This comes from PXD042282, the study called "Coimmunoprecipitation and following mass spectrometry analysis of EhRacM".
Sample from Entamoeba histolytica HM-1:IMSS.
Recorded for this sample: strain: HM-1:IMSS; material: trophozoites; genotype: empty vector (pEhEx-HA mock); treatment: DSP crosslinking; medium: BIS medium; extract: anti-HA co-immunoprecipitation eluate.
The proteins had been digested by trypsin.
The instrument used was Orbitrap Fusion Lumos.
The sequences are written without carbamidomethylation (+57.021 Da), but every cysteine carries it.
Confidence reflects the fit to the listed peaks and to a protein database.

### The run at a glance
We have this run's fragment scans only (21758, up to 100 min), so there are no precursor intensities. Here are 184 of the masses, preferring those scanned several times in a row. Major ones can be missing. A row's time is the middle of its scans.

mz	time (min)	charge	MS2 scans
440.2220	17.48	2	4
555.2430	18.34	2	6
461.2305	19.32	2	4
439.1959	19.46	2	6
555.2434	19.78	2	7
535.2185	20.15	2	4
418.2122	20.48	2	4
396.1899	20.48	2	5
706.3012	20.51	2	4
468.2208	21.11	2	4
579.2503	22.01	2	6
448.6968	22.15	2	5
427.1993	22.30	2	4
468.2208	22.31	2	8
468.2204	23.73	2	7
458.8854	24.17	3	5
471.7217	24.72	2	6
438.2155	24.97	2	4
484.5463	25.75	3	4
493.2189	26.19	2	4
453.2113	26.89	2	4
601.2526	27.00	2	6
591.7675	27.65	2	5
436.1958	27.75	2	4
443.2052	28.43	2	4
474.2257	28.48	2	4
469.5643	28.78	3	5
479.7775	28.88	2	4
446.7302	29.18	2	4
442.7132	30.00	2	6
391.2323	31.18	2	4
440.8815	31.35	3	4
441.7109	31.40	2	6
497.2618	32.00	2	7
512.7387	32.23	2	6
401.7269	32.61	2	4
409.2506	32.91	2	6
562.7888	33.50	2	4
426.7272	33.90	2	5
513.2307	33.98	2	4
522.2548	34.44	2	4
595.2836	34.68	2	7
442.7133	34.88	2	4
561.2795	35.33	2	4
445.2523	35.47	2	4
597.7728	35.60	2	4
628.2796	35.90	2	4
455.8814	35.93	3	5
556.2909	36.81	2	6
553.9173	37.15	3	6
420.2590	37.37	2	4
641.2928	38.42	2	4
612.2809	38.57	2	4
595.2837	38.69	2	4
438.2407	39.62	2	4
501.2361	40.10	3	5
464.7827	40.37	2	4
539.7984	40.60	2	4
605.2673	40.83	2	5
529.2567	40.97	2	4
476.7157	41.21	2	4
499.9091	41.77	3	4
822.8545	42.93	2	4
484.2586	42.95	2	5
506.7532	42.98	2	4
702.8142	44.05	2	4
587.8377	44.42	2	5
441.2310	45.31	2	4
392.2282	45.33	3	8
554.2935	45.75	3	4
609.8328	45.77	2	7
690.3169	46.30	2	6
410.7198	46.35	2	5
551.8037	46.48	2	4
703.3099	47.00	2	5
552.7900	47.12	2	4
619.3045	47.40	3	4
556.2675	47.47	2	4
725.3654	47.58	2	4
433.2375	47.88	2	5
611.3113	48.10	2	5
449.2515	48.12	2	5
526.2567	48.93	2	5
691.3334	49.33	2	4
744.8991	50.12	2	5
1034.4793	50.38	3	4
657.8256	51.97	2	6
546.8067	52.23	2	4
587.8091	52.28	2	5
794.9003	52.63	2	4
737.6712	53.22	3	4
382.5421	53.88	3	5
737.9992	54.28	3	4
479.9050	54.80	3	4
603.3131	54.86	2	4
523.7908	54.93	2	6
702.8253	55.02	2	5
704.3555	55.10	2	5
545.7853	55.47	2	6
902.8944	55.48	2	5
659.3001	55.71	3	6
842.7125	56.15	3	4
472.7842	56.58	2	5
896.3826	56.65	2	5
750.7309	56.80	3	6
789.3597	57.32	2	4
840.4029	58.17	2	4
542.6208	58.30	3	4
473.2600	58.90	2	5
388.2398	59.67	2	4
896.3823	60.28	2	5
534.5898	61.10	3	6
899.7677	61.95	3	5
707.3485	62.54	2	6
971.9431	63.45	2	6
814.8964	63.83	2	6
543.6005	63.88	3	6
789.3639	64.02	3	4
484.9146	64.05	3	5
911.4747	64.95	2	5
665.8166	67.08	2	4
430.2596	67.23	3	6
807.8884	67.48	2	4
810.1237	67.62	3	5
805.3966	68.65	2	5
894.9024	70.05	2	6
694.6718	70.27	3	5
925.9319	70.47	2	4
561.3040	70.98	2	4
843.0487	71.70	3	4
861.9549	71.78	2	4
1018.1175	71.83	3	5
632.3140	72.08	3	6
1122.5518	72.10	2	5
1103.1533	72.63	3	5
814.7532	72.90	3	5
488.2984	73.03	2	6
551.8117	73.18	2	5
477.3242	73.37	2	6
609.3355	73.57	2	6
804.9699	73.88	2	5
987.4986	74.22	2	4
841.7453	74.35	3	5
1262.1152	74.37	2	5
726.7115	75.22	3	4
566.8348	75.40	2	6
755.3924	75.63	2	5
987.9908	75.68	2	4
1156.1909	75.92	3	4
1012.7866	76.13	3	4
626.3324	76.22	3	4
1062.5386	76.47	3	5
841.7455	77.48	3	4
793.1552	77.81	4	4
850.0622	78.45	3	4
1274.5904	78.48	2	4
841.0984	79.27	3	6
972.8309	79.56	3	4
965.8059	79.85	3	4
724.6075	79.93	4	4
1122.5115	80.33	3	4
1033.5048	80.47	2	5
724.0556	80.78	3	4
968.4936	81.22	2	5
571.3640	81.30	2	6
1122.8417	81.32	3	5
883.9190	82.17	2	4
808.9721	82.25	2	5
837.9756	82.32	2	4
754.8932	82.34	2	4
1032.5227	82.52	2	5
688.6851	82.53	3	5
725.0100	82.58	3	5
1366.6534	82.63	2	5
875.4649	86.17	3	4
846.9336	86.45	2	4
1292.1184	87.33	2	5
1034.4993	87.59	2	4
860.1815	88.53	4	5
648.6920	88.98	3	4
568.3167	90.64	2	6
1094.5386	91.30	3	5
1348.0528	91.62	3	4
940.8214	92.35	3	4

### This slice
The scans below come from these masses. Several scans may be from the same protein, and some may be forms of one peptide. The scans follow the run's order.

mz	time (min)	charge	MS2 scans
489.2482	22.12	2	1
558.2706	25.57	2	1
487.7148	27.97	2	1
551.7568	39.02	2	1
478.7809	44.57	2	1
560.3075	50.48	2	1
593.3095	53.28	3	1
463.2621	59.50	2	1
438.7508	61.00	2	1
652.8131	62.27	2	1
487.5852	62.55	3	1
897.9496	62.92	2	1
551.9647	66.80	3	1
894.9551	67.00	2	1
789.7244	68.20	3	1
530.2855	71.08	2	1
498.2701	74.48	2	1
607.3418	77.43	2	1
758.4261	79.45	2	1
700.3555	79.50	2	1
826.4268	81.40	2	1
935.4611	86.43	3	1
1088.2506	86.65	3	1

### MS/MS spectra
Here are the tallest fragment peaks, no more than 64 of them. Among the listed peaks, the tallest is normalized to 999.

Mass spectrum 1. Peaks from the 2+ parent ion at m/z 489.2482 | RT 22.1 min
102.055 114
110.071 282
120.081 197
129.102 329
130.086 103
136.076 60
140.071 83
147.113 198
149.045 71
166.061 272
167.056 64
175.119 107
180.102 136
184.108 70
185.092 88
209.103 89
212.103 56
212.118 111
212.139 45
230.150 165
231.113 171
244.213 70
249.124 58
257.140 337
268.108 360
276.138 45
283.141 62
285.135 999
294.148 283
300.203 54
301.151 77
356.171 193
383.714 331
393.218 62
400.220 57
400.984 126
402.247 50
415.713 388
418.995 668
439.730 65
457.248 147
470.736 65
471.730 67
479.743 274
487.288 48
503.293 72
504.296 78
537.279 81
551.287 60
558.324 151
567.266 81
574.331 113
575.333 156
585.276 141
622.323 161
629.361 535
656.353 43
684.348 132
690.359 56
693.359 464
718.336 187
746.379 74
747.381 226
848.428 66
Proposed peptide: FHAASAVM[Oxidation]K
Conf.: 0.99
Source protein: Uncharacterized protein (EHI_035430, C4LXX4)
Identified fragments: 147.11 y1 +K; 294.15 y2 +M[Oxidation]; 393.22 y3 +V; 551.29 y5 +SA; 622.32 y6 +A; 693.36 y7 +A; 415.71 y8^2+ +H; 285.14 b2 +FH; 356.17 b3 +A; 585.28 b6 +ASA; 684.35 b7 +V; 129.10 y1-18; 130.09 y1-17; 230.15 y2-64; 276.14 y2-18; 487.29 y5-64; 558.32 y6-64; 629.36 y7-64; 383.71 y8-64^2+; 567.27 b6-18; 257.14 a2; 656.35 a7; 457.25 parent-64^2+; 301.15 int AASA; 110.07 imm(H); 120.08 imm(F)
Probably mixed in: QTGDATNLR [z=2] - 175.12 y1; 402.25 y3; 503.29 y4; 574.33 y5; 746.38 y7

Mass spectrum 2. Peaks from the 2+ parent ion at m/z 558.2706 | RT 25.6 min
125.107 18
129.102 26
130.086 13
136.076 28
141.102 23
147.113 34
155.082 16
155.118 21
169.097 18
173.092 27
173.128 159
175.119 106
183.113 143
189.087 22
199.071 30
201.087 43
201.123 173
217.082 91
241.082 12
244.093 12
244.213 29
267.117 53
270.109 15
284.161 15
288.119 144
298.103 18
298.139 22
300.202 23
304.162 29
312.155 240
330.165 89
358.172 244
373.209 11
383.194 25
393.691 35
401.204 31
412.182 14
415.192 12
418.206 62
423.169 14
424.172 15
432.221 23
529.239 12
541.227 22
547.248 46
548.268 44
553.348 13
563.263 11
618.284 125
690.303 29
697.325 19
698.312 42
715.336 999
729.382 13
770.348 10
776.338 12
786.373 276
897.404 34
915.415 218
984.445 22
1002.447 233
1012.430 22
Proposed peptide: LSEAPAENER
Conf.: 0.99
Source protein: Coronin (EHI_082080, C4M5U0)
Identified fragments: 175.12 y1 +R; 304.16 y2 +E; 418.21 y3 +N; 547.25 y4 +E; 618.28 y5 +A; 715.34 y6 +P; 358.17 y6^2+; 786.37 y7 +A; 393.69 y7^2+; 915.42 y8 +E; 1002.45 y9 +S; 201.12 b2 +LS; 330.17 b3 +E; 401.20 b4 +A; 529.24 y4-18; 697.33 y6-18; 698.31 y6-17; 897.40 y8-18; 984.45 y9-18; 183.11 b2-18; 312.16 b3-18; 383.19 b4-18; 173.13 a2; 373.21 a4; 141.10 int AP-28; 169.10 int AP; 173.09 int EA-28; 189.09 int SE-28; 199.07 int SE-18; 201.09 int EA; 217.08 int SE; 244.09 int EN; 270.11 int SEA-18; 288.12 int SEA; 298.14 int EAP; 412.18 int PAEN; 541.23 int PAENE

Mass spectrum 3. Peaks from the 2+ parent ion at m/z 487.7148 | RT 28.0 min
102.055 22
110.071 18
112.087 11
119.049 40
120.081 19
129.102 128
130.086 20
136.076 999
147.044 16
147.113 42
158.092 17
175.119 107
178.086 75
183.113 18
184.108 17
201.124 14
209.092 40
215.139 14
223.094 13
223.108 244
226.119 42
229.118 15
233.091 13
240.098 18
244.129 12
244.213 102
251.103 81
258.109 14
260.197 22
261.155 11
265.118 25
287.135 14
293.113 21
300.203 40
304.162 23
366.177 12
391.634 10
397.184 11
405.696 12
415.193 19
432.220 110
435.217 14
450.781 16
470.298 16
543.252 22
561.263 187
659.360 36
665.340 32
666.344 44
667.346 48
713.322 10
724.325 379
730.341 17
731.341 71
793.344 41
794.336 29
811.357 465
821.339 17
Proposed peptide: YSYEQER
Conf.: 0.99
Source protein: Coronin (EHI_082080, C4M5U0)
Identified fragments: 175.12 y1 +R; 304.16 y2 +E; 432.22 y3 +Q; 561.26 y4 +E; 724.33 y5 +Y; 811.36 y6 +S; 251.10 b2 +YS; 158.09 y1-17; 287.14 y2-17; 415.19 y3-17; 543.25 y4-18; 793.34 y6-18; 794.34 y6-17; 233.09 b2-18; 223.11 a2; 240.10 int EQ-18; 258.11 int EQ; 265.12 int YE-28; 293.11 int YE; 102.06 imm(E); 112.09 imm(R-17); 136.08 imm(Y)

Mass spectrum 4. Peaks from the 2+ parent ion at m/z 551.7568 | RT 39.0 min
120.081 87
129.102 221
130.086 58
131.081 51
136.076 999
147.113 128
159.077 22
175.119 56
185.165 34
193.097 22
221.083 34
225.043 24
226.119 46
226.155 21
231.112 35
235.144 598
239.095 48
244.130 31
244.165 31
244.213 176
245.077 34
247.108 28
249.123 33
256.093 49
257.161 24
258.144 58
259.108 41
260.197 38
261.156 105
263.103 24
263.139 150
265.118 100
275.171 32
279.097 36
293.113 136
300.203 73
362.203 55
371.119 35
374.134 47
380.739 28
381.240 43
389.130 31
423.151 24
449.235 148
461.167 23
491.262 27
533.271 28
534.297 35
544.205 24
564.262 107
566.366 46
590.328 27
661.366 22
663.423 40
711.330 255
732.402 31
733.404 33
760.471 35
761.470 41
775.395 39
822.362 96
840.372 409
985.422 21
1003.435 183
Proposed peptide: VYEFDSTNK
Conf.: 0.99
Source protein: Coronin (EHI_082080, C4M5U0)
Identified fragments: 147.11 y1 +K; 261.16 y2 +N; 362.20 y3 +T; 449.24 y4 +S; 564.26 y5 +D; 711.33 y6 +F; 840.37 y7 +E; 1003.44 y8 +Y; 263.14 b2 +VY; 129.10 y1-18; 130.09 y1-17; 244.13 y2-17; 822.36 y7-18; 985.42 y8-18; 235.14 a2; 263.10 int FD; 265.12 int YE-28; 293.11 int YE; 120.08 imm(F); 136.08 imm(Y)

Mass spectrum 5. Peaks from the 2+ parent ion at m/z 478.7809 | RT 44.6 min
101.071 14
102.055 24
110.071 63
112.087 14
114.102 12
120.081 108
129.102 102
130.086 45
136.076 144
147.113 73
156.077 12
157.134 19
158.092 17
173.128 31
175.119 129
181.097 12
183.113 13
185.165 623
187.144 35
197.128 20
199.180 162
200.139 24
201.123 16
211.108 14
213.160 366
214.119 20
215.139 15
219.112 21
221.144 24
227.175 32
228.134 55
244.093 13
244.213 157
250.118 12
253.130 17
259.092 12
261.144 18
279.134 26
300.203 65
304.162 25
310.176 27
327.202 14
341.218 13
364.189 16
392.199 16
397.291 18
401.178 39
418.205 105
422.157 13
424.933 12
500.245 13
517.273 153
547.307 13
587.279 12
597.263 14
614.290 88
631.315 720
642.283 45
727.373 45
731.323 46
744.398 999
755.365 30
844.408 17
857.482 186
Proposed peptide: VLINVNER
Conf.: 0.99
Source protein: Uncharacterized protein (EHI_035430, C4LXX4)
Identified fragments: 175.12 y1 +R; 304.16 y2 +E; 418.21 y3 +N; 517.27 y4 +V; 631.32 y5 +N; 744.40 y6 +I; 857.48 y7 +L; 213.16 b2 +VL; 158.09 y1-17; 401.18 y3-17; 500.25 y4-17; 614.29 y5-17; 727.37 y6-17; 364.19 y6-17^2+; 185.17 a2; 199.18 int LI-28; 200.14 int IN-28; 214.12 int NV; 227.18 int LI; 228.13 int IN; 244.09 int NE; 327.20 int INV; 341.22 int LIN; 102.06 imm(E); 112.09 imm(R-17)

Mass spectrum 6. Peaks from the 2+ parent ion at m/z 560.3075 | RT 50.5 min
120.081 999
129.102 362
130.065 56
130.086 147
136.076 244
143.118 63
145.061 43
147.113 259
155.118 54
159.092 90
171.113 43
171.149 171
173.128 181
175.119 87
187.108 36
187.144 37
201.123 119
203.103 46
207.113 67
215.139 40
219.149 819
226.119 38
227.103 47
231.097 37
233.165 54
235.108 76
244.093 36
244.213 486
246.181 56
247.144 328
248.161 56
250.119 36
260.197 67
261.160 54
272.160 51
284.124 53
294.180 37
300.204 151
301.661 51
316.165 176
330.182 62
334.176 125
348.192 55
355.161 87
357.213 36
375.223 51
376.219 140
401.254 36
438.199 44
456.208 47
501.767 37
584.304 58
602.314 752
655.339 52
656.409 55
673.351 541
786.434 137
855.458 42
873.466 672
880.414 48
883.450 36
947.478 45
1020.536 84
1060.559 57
Proposed peptide: VFSIAPEGATK
Conf.: 0.99
Source protein: Coronin (EHI_082080, C4M5U0)
Identified fragments: 147.11 y1 +K; 248.16 y2 +T; 376.22 y4 +GA; 602.31 y6 +PE; 301.66 y6^2+; 673.35 y7 +A; 786.43 y8 +I; 873.47 y9 +S; 1020.54 y10 +F; 247.14 b2 +VF; 334.18 b3 +S; 129.10 y1-18; 130.09 y1-17; 584.30 y6-18; 655.34 y7-18; 855.46 y9-18; 501.77 y10-18^2+; 316.17 b3-18; 219.15 a2; 173.13 int SI-28; 201.12 int SI; 207.11 int FS-28; 227.10 int PE; 235.11 int FS; 272.16 int SIA; 284.12 int PEG; 330.18 int FSI-18; 348.19 int FSI; 355.16 int APEG; 456.21 int PEGAT; 120.08 imm(F)

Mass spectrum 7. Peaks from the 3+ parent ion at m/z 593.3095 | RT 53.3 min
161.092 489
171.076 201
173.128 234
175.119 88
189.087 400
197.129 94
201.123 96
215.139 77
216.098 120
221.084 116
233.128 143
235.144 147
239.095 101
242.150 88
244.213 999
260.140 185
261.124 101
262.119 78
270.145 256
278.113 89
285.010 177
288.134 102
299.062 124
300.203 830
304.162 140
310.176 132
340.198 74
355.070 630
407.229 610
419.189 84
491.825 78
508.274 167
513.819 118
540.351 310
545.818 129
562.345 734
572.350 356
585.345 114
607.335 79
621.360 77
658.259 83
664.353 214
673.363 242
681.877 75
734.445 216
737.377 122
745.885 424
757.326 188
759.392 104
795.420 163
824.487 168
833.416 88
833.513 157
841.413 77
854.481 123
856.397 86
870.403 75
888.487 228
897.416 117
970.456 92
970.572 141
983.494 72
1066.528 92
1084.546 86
Proposed peptide: STVYNNEHVLLTPYK
Conf.: 0.99
Source protein: Uncharacterized protein (EHI_035430, C4LXX4)
Identified fragments: 310.18 y2 +YK; 407.23 y3 +P; 508.27 y4 +T; 621.36 y5 +L; 734.45 y6 +L; 833.51 y7 +V; 970.57 y8 +H; 607.34 y10^2+ +NE; 664.35 y11^2+ +N; 745.89 y12^2+ +Y; 795.42 y13^2+ +V; 189.09 b2 +ST; 737.38 y12-17^2+; 171.08 b2-18; 270.15 b3-18; 161.09 a2

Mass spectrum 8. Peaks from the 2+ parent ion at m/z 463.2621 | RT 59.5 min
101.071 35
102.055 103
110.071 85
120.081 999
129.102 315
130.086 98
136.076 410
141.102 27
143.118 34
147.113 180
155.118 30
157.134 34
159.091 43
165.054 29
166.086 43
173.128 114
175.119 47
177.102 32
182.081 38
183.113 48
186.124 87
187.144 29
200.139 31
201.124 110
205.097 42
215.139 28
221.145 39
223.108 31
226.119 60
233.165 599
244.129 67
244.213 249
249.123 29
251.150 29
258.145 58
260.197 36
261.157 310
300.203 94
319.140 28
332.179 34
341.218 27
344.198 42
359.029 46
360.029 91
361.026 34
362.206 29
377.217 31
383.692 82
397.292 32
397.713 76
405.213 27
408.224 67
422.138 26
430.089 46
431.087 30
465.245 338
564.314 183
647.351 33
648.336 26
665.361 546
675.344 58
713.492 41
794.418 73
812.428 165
Proposed peptide: LFTVGFNK
Conf.: 0.99
Source protein: Coronin (EHI_082080, C4M5U0)
Identified fragments: 147.11 y1 +K; 408.22 y3 +FN; 465.25 y4 +G; 564.31 y5 +V; 812.43 y7 +FT; 261.16 b2 +LF; 362.21 b3 +T; 665.36 b6 +VGF; 129.10 y1-18; 130.09 y1-17; 244.13 y2-17; 648.34 y6-17; 794.42 y7-18; 397.71 y7-18^2+; 344.20 b3-18; 647.35 b6-18; 233.17 a2; 173.13 int TV-28; 177.10 int GF-28; 183.11 int TV-18; 201.12 int TV; 205.10 int GF; 249.12 int FT; 258.15 int TVG; 319.14 int GFN; 405.21 int FTVG; 120.08 imm(F)

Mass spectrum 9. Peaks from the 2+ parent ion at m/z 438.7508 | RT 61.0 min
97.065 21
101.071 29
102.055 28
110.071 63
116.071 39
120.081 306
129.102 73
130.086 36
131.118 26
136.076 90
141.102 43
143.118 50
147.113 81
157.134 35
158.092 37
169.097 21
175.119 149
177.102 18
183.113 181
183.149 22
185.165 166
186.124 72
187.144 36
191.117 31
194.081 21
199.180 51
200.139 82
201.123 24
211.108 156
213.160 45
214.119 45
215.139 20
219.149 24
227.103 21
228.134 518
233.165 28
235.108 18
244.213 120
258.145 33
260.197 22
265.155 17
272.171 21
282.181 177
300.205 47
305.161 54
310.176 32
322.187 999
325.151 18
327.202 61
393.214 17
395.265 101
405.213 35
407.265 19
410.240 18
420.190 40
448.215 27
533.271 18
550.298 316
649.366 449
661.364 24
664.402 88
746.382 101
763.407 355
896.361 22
Proposed peptide: LNVIDFR
Conf.: 0.99
Source protein: Coronin (EHI_082080, C4M5U0)
Identified fragments: 175.12 y1 +R; 322.19 y2 +F; 550.30 y4 +ID; 649.37 y5 +V; 763.41 y6 +N; 228.13 b2 +LN; 327.20 b3 +V; 158.09 y1-17; 305.16 y2-17; 420.19 y3-17; 533.27 y4-17; 746.38 y6-17; 211.11 b2-17; 310.18 b3-17; 200.14 a2; 185.17 int VI-28; 186.12 int NV-28; 213.16 int VI; 214.12 int NV; 120.08 imm(F)

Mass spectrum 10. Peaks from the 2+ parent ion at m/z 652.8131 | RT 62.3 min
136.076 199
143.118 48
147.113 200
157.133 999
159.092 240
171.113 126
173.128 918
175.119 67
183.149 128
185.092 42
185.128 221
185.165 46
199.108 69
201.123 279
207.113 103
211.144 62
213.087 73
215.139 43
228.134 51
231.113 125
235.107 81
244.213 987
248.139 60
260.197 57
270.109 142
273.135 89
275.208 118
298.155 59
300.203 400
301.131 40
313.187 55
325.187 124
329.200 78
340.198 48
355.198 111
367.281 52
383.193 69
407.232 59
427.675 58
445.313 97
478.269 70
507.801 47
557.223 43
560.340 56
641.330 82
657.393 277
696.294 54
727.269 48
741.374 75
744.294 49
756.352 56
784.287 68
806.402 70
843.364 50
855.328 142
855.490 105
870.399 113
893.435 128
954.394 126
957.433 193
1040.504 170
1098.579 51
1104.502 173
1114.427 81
Proposed peptide: SIFSNDYAM[Oxidation]LK
Conf.: 0.99
Source protein: Uncharacterized protein (EHI_035430, C4LXX4)
Identified fragments: 147.11 y1 +K; 260.20 y2 +L; 407.23 y3 +M[Oxidation]; 478.27 y4 +A; 641.33 y5 +Y; 756.35 y6 +D; 870.40 y7 +N; 957.43 y8 +S; 1104.50 y9 +F; 201.12 b2 +SI; 806.40 y7-64; 893.44 y8-64; 1040.50 y9-64; 173.13 a2; 136.08 imm(Y)

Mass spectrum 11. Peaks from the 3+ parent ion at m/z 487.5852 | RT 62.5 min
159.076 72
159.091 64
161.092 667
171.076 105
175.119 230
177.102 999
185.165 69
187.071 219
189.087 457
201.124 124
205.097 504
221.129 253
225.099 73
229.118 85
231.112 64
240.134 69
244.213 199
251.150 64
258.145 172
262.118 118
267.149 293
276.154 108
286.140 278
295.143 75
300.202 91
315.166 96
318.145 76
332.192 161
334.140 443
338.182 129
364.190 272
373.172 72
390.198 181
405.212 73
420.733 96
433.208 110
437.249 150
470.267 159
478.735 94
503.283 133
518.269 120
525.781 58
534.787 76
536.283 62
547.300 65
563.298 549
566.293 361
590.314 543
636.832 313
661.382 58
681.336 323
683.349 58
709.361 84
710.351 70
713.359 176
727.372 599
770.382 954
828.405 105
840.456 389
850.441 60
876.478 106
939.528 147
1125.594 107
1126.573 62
Proposed peptide: STFGEVLHSLNEK
Conf.: 0.99
Source protein: Uncharacterized protein (EHI_035430, C4LXX4)
Identified fragments: 276.15 y2 +EK; 390.20 y3 +N; 503.28 y4 +L; 590.31 y5 +S; 727.37 y6 +H; 364.19 y6^2+; 840.46 y7 +L; 420.73 y7^2+; 939.53 y8 +V; 470.27 y8^2+; 534.79 y9^2+ +E; 1125.59 y10 +G; 563.30 y10^2+; 636.83 y11^2+ +F; 189.09 b2 +ST; 536.28 b10^2+; 258.15 y2-18; 373.17 y3-17; 709.36 y6-18; 710.35 y6-17; 525.78 y9-18^2+; 171.08 b2-18; 318.15 b3-18; 161.09 a2; 159.08 int GE-28; 187.07 int GE; 201.12 int SL; 225.10 int HS; 229.12 int EV; 251.15 int LH; 286.14 int GEV; 315.17 int SLN; 334.14 int FGE; 433.21 int FGEV
Probably mixed in: GFGFEVYR [z=2] - 175.12 y1; 205.10 b2; 262.12 b3; 338.18 y2; 437.25 y3; 566.29 y4; 713.36 y5; 770.38 y6

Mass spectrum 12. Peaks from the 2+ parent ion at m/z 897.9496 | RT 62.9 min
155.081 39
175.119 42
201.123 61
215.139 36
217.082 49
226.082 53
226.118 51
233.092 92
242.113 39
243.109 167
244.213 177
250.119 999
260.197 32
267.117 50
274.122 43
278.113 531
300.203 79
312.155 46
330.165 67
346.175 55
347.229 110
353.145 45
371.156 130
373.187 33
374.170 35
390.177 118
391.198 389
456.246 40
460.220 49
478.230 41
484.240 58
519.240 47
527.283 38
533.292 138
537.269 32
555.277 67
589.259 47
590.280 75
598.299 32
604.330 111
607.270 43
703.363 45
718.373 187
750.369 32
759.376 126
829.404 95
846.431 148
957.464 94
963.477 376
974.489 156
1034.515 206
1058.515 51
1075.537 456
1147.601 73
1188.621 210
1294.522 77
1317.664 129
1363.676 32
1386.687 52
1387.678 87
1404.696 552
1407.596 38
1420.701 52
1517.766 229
Proposed peptide: NYISELTQQNAGESLK
Conf.: 0.99
Source protein: Coronin (EHI_082080, C4M5U0)
Identified fragments: 260.20 y2 +LK; 347.23 y3 +S; 533.29 y5 +GE; 604.33 y6 +A; 718.37 y7 +N; 846.43 y8 +Q; 974.49 y9 +Q; 1075.54 y10 +T; 1188.62 y11 +L; 1317.66 y12 +E; 1404.70 y13 +S; 278.11 b2 +NY; 391.20 b3 +I; 478.23 b4 +S; 607.27 b5 +E; 829.40 y8-17; 957.46 y9-17; 1058.52 y10-17; 1386.69 y13-18; 1387.68 y13-17; 373.19 b3-18; 374.17 b3-17; 460.22 b4-18; 589.26 b5-18; 250.12 a2; 201.12 int IS; 215.14 int LT; 217.08 int SE; 243.11 int QN; 312.16 int ISE-18; 330.17 int ISE
Probably mixed in: NYPGSEIAPYIAGGEEK [z=2] - 519.24 y5; 590.28 y6; 703.36 y7; 963.48 y9; 1034.52 y10; 1147.60 y11; 1363.68 y13; 1420.70 y14

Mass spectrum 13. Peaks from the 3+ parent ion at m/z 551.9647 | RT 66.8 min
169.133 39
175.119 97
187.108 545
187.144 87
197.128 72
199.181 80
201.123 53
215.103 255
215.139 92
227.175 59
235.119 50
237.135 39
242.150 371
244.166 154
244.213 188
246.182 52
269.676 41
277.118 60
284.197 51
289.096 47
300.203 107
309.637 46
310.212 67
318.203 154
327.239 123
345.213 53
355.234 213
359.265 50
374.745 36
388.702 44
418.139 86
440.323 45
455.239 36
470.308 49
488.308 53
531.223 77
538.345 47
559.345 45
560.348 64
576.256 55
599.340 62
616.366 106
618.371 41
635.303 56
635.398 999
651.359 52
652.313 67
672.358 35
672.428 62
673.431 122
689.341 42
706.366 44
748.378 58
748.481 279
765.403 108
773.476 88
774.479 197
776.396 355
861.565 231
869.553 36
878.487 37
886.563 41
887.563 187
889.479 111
Proposed peptide: NPVHFGLLCQELVK
Conf.: 0.99
Source protein: Uncharacterized protein (EHI_035430, C4LXX4)
Identified fragments: 246.18 y2 +VK; 359.27 y3 +L; 488.31 y4 +E; 616.37 y5 +Q; 776.40 y6 +C; 388.70 y6^2+; 889.48 y7 +L; 672.36 y11^2+; 652.31 b6; 765.40 b7 +L; 878.49 b8 +L; 599.34 y5-17; 748.38 b7-17

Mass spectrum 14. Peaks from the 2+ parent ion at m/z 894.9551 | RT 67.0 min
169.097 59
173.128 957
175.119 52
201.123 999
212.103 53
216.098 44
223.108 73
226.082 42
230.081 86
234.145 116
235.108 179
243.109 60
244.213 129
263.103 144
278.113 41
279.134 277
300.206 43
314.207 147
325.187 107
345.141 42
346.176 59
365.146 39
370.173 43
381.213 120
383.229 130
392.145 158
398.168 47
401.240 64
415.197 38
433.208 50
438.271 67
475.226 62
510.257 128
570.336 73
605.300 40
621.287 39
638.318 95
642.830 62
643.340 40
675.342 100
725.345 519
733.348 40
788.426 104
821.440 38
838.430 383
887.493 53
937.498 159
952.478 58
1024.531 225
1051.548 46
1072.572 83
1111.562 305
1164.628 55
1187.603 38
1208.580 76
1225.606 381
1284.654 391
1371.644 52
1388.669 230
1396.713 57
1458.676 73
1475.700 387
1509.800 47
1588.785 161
Proposed peptide: TVLSYNSSVISQEFSK
Conf.: 0.99
Source protein: Uncharacterized protein (EHI_035430, C4LXX4)
Identified fragments: 234.15 y2 +SK; 381.21 y3 +F; 510.26 y4 +E; 638.32 y5 +Q; 725.35 y6 +S; 838.43 y7 +I; 937.50 y8 +V; 1024.53 y9 +S; 1111.56 y10 +S; 1225.61 y11 +N; 1388.67 y12 +Y; 1475.70 y13 +S; 1588.79 y14 +L; 201.12 b2 +TV; 314.21 b3 +L; 401.24 b4 +S; 621.29 y5-17; 1208.58 y11-17; 1371.64 y12-17; 1458.68 y13-17; 383.23 b4-18; 173.13 a2; 216.10 int SQ; 235.11 int FS; 278.11 int YN; 345.14 int SQE; 365.15 int SYN
Probably mixed in: NQPAVGCEDFTAQVIVMNHPGQIR [z=3] - 175.12 y1; 243.11 b2; 570.34 y5; 821.44 y7; 952.48 y8; 1051.55 y9; 1164.63 y10

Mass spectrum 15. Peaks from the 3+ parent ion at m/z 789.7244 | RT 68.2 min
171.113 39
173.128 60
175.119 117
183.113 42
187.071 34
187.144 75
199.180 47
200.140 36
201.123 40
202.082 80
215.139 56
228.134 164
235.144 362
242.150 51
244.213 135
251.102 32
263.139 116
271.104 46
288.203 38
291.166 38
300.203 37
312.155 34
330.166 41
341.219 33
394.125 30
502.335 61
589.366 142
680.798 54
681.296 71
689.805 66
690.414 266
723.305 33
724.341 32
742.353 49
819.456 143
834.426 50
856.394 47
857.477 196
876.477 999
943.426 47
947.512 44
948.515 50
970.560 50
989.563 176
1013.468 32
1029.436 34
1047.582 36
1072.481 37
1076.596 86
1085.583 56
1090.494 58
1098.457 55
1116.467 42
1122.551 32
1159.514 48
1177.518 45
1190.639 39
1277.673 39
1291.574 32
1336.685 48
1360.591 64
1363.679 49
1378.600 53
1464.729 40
Proposed peptide: YVNDLHNSFSNSLGETSTLLR
Conf.: 0.99
Source protein: Uncharacterized protein (EHI_035430, C4LXX4)
Identified fragments: 175.12 y1 +R; 288.20 y2 +L; 502.34 y4 +TL; 589.37 y5 +S; 690.41 y6 +T; 819.46 y7 +E; 876.48 y8 +G; 989.56 y9 +L; 1076.60 y10 +S; 1190.64 y11 +N; 1277.67 y12 +S; 263.14 b2 +YV; 742.35 b6; 856.39 b7 +N; 943.43 b8 +S; 1090.49 b9 +F; 1177.52 b10 +S; 1291.57 b11 +N; 1378.60 b12 +S; 689.81 b12^2+; 724.34 b6-18; 1072.48 b9-18; 1159.51 b10-18; 1360.59 b12-18; 680.80 b12-18^2+; 681.30 b12-17^2+; 235.14 a2; 171.11 int LG; 173.13 int SL-28; 183.11 int SL-18; 187.07 int GE; 201.12 int SL; 202.08 int NS
Probably mixed in: LTDYDLPNELIGSK [z=2] - 215.14 b2; 291.17 y3; 330.17 b3; 857.48 y8; 970.56 y9; 1085.58 y10; 1363.68 y12; 1464.73 y13

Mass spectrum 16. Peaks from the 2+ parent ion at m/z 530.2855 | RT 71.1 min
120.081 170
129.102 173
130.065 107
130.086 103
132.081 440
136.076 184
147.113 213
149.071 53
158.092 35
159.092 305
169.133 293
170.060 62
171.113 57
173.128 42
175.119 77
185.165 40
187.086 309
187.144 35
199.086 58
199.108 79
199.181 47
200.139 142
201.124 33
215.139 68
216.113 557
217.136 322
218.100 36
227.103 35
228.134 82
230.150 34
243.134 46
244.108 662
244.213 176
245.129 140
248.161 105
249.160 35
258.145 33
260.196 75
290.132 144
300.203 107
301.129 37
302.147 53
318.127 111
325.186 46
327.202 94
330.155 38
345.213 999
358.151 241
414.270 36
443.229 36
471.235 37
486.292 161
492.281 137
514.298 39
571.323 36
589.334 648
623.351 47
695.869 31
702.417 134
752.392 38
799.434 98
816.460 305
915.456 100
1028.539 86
Proposed peptide: GWNLPFPTK
Conf.: 0.99
Source protein: Coronin (EHI_082080, C4M5U0)
Identified fragments: 147.11 y1 +K; 248.16 y2 +T; 345.21 y3 +P; 492.28 y4 +F; 589.33 y5 +P; 702.42 y6 +L; 816.46 y7 +N; 244.11 b2 +GW; 358.15 b3 +N; 471.24 b4 +L; 129.10 y1-18; 130.09 y1-17; 230.15 y2-18; 327.20 y3-18; 571.32 y5-18; 799.43 y7-17; 216.11 a2; 330.16 a3; 171.11 int PT-28; 199.11 int PT; 200.14 int NL-28; 228.13 int NL; 245.13 int PF; 301.13 int WN; 325.19 int NLP; 443.23 int PFPT; 120.08 imm(F); 159.09 imm(W)
Probably mixed in: IMWMLYEHPELK [z=3] - 260.20 y2; 486.29 y4; 623.35 y5; 752.39 y6; 915.46 y7; 1028.54 y8

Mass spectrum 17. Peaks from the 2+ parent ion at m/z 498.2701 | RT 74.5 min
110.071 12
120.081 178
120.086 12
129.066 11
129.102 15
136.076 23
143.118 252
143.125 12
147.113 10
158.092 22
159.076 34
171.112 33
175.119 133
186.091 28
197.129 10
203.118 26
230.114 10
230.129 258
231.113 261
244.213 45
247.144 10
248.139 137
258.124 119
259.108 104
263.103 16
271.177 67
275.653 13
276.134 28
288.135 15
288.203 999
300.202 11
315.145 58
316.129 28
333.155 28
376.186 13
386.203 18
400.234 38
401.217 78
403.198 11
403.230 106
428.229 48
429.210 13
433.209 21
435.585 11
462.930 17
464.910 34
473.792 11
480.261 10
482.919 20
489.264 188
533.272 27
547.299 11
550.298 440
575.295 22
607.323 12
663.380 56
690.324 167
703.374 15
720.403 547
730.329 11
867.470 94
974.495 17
Proposed peptide: QFGIFDLR
Conf.: 0.99
Source protein: Coronin (EHI_082080, C4M5U0)
Identified fragments: 175.12 y1 +R; 288.20 y2 +L; 403.23 y3 +D; 550.30 y4 +F; 275.65 y4^2+; 663.38 y5 +I; 720.40 y6 +G; 867.47 y7 +F; 276.13 b2 +QF; 333.16 b3 +G; 158.09 y1-17; 271.18 y2-17; 386.20 y3-17; 533.27 y4-17; 703.37 y6-17; 258.12 b2-18; 259.11 b2-17; 315.15 b3-18; 316.13 b3-17; 428.23 b4-18; 429.21 b4-17; 575.30 b5-18; 690.32 b6-18; 248.14 a2; 489.26 parent-18^2+; 143.12 int GI-28; 171.11 int GI; 263.10 int FD; 376.19 int IFD; 433.21 int GIFD; 120.08 imm(F)

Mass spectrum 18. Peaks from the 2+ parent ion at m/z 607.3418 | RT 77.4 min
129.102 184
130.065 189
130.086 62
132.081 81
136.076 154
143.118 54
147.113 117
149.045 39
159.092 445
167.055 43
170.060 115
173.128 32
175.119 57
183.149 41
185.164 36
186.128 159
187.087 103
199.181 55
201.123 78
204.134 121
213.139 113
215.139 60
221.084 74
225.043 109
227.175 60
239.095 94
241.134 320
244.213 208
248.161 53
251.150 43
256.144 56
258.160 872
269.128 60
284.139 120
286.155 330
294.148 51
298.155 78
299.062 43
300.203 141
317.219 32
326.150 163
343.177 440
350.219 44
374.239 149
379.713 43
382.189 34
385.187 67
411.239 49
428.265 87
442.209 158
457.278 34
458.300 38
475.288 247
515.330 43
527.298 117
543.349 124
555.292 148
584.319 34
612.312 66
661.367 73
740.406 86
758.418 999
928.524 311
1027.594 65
Proposed peptide: WVGIPWTGIGK
Conf.: 0.99
Source protein: Coronin (EHI_082080, C4M5U0)
Identified fragments: 147.11 y1 +K; 204.13 y2 +G; 317.22 y3 +I; 374.24 y4 +G; 475.29 y5 +T; 661.37 y6 +W; 758.42 y7 +P; 379.71 y7^2+; 928.52 y9 +GI; 1027.59 y10 +V; 286.16 b2 +WV; 343.18 b3 +G; 129.10 y1-18; 130.09 y1-17; 457.28 y5-18; 740.41 y7-18; 258.16 a2; 256.14 int PW-28; 284.14 int PW; 385.19 int PWT; 442.21 int PWTG; 555.29 int PWTGI; 612.31 int PWTGIG; 159.09 imm(W)

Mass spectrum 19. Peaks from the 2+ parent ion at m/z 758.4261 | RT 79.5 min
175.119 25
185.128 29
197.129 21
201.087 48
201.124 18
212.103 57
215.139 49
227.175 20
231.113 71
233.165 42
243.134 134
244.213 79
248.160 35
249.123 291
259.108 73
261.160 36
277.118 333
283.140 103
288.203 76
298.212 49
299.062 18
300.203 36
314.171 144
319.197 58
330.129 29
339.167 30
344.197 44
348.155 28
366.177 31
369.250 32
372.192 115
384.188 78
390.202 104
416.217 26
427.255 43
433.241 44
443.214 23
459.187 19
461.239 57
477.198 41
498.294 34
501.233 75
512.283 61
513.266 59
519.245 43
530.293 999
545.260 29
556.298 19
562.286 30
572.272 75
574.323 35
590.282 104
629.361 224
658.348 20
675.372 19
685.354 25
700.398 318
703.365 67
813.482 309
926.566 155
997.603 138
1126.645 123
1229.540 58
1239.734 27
Proposed peptide: EFIEALLAVPNATK
Conf.: 0.99
Source protein: Uncharacterized protein (EHI_035430, C4LXX4)
Identified fragments: 248.16 y2 +TK; 319.20 y3 +A; 433.24 y4 +N; 530.29 y5 +P; 629.36 y6 +V; 700.40 y7 +A; 813.48 y8 +L; 926.57 y9 +L; 997.60 y10 +A; 1126.65 y11 +E; 1239.73 y12 +I; 277.12 b2 +EF; 390.20 b3 +I; 519.25 b4 +E; 590.28 b5 +A; 703.37 b6 +L; 416.22 y4-17; 512.28 y5-18; 513.27 y5-17; 259.11 b2-18; 372.19 b3-18; 501.23 b4-18; 572.27 b5-18; 685.35 b6-18; 249.12 a2; 562.29 a5; 675.37 a6; 185.13 int AL; 197.13 int VP; 201.09 int EA; 212.10 int PN; 215.14 int IE-28; 227.18 int LL; 233.17 int FI-28; 243.13 int IE; 261.16 int FI; 283.14 int PNA; 298.21 int ALL; 314.17 int IEA; 369.25 int ALLA; 384.19 int PNAT; 427.26 int IEAL; 461.24 int FIEA

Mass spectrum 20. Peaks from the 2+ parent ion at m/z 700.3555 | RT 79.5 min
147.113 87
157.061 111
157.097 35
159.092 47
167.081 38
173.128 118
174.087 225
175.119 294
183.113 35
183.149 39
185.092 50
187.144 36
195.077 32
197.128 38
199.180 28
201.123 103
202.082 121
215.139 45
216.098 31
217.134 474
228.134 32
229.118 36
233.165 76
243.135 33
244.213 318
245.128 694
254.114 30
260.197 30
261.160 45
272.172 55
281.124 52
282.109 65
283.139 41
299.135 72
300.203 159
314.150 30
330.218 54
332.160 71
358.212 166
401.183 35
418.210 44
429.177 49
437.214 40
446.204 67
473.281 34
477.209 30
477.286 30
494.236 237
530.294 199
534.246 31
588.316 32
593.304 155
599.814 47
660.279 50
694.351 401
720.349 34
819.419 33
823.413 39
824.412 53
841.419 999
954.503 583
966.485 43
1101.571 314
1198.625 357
Proposed peptide: NSPFIFTVGFDR
Conf.: 0.99
Source protein: Coronin (EHI_082080, C4M5U0)
Identified fragments: 175.12 y1 +R; 437.21 y3 +FD; 494.24 y4 +G; 593.30 y5 +V; 694.35 y6 +T; 841.42 y7 +F; 954.50 y8 +I; 1101.57 y9 +F; 1198.63 y10 +P; 599.81 y10^2+; 202.08 b2 +NS; 299.14 b3 +P; 446.20 b4 +F; 477.21 y4-17; 823.41 y7-18; 281.12 b3-18; 282.11 b3-17; 429.18 b4-17; 174.09 a2; 418.21 a4; 157.10 int VG; 167.08 int SP-18; 173.13 int TV-28; 183.11 int TV-18; 185.09 int SP; 201.12 int TV; 217.13 int PF-28; 233.17 int FI-28; 245.13 int PF; 261.16 int FI; 314.15 int SPF-18; 332.16 int SPF; 358.21 int PFI

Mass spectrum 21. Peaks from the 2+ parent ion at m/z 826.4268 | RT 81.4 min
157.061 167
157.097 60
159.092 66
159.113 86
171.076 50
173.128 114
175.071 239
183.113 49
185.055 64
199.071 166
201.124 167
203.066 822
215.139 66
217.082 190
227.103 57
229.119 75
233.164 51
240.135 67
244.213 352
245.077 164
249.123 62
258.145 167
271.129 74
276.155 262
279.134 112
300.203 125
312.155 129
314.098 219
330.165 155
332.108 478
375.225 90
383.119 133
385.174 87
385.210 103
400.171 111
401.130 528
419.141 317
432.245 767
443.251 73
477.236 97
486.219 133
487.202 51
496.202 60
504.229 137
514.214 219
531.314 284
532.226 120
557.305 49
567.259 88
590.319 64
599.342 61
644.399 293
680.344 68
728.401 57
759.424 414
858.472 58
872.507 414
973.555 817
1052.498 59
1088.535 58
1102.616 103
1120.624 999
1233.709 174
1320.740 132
Proposed peptide: SDESLFTLDLVGVEK
Conf.: 0.99
Source protein: Uncharacterized protein (EHI_035430, C4LXX4)
Identified fragments: 276.16 y2 +EK; 375.23 y3 +V; 432.25 y4 +G; 531.31 y5 +V; 644.40 y6 +L; 759.42 y7 +D; 872.51 y8 +L; 973.56 y9 +T; 1120.62 y10 +F; 1233.71 y11 +L; 1320.74 y12 +S; 203.07 b2 +SD; 332.11 b3 +E; 419.14 b4 +S; 532.23 b5 +L; 258.15 y2-18; 1102.62 y10-18; 185.06 b2-18; 314.10 b3-18; 401.13 b4-18; 514.21 b5-18; 175.07 a2; 504.23 a5; 157.10 int VG; 173.13 int SL-28; 183.11 int SL-18; 199.07 int ES-18; 201.12 int SL; 215.14 int TL; 217.08 int ES; 229.12 int LD; 245.08 int DE; 249.12 int FT; 312.16 int ESL-18; 330.17 int ESL; 385.21 int DLVG; 443.25 int TLDL; 477.24 int ESLF

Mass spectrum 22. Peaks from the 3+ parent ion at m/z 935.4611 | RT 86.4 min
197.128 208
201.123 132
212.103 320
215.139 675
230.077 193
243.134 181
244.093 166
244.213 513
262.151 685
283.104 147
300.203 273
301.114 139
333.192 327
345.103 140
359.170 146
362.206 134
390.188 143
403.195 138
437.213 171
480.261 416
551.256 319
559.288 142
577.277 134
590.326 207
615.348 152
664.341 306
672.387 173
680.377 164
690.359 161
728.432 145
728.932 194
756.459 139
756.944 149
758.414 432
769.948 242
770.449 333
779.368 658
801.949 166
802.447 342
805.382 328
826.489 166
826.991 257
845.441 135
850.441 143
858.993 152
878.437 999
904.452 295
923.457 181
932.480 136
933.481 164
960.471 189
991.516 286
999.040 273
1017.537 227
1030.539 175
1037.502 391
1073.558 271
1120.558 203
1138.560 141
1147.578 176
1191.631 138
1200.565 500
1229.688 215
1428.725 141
Proposed peptide: TLFTNPVLTDSTSNLYNDQSIFWK
Conf.: 0.90
Source protein: Uncharacterized protein (EHI_035430, C4LXX4)
Identified fragments: 333.19 y2 +WK; 480.26 y3 +F; 680.38 y5 +SI; 923.46 y7 +DQ; 1037.50 y8 +N; 1200.57 y9 +Y; 215.14 b2 +TL; 362.21 b3 +F; 197.13 b2-18; 559.29 b5-18

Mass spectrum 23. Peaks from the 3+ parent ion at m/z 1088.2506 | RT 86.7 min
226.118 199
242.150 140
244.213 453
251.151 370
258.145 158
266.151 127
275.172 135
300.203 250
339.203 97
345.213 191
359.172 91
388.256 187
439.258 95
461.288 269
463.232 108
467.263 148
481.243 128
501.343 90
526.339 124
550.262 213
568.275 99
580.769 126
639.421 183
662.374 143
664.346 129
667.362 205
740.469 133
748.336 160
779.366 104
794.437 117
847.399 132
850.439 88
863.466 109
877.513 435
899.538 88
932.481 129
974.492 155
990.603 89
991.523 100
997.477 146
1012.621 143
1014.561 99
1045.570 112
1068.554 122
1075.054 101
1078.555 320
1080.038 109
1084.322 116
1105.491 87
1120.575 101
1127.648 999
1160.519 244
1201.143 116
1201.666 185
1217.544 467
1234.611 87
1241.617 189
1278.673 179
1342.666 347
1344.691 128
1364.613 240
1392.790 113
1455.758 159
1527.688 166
Proposed peptide: HIPIPLDILDPPASQSLITYSQM[Oxidation]NTLLQK
Conf.: 0.99
Source protein: Uncharacterized protein (EHI_035430, C4LXX4)
Identified fragments: 275.17 y2 +QK; 388.26 y3 +L; 501.34 y4 +L; 863.47 y7 +M[Oxidation]NT; 991.52 y8 +Q; 1078.56 y9 +S; 1241.62 y10 +Y; 1342.67 y11 +T; 1455.76 y12 +I; 1068.55 y19^2+; 251.15 b2 +HI; 461.29 b4 +PI; 899.54 b8; 1012.62 b9 +L; 1127.65 b10 +D; 1392.79 b13 +PPA; 258.15 y2-17; 974.49 y8-17; 1014.56 y9-64; 1278.67 y11-64; 1344.69 y24-17^2+; 266.15 int PPA; 439.26 int IPLD; 481.24 int PPASQ; 568.28 int PPASQS; 667.36 int PLDILD

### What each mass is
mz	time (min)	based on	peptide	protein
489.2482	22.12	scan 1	FHAASAVM[Oxidation]K	Uncharacterized protein (C4LXX4)
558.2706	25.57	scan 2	LSEAPAENER	Coronin (C4M5U0)
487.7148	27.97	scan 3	YSYEQER	Coronin (C4M5U0)
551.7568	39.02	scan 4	VYEFDSTNK	Coronin (C4M5U0)
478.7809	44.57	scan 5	VLINVNER	Uncharacterized protein (C4LXX4)
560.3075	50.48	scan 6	VFSIAPEGATK	Coronin (C4M5U0)
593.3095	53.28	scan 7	STVYNNEHVLLTPYK	Uncharacterized protein (C4LXX4)
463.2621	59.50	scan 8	LFTVGFNK	Coronin (C4M5U0)
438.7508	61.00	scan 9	LNVIDFR	Coronin (C4M5U0)
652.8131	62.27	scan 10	SIFSNDYAM[Oxidation]LK	Uncharacterized protein (C4LXX4)
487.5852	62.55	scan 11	STFGEVLHSLNEK	Uncharacterized protein (C4LXX4)
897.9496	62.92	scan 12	NYISELTQQNAGESLK	Coronin (C4M5U0)
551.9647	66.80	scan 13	NPVHFGLLCQELVK	Uncharacterized protein (C4LXX4)
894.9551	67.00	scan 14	TVLSYNSSVISQEFSK	Uncharacterized protein (C4LXX4)
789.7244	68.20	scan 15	YVNDLHNSFSNSLGETSTLLR	Uncharacterized protein (C4LXX4)
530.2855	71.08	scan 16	GWNLPFPTK	Coronin (C4M5U0)
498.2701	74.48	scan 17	QFGIFDLR	Coronin (C4M5U0)
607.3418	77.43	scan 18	WVGIPWTGIGK	Coronin (C4M5U0)
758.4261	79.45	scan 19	EFIEALLAVPNATK	Uncharacterized protein (C4LXX4)
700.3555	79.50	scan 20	NSPFIFTVGFDR	Coronin (C4M5U0)
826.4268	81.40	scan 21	SDESLFTLDLVGVEK	Uncharacterized protein (C4LXX4)
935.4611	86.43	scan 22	TLFTNPVLTDSTSNLYNDQSIFWK	Uncharacterized protein (C4LXX4)
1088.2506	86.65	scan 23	HIPIPLDILDPPASQSLITYSQM[Oxidation]NTLLQK	Uncharacterized protein (C4LXX4)

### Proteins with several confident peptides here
- Scans 1, 5, 7, 10, 11, 13, 14, 15, 19, 21, 22 and 23: 12 peptides of Uncharacterized protein (EHI_035430, C4LXX4). These scans cover residues 29-37, 94-108, 164-177, 215-222, 282-305, 310-324, 469-479, 483-516, 541-556, 596-624 and 630-643 of its 1801 residues.
- Scans 2, 3, 4, 6, 8, 9, 12, 16, 17, 18 and 20: 11 peptides of Coronin (EHI_082080, C4M5U0). These scans cover residues 104-112, 192-198, 223-234, 239-246, 286-310, 487-497, 545-555, 665-672, 835-844 and 847-853 of its 896 residues.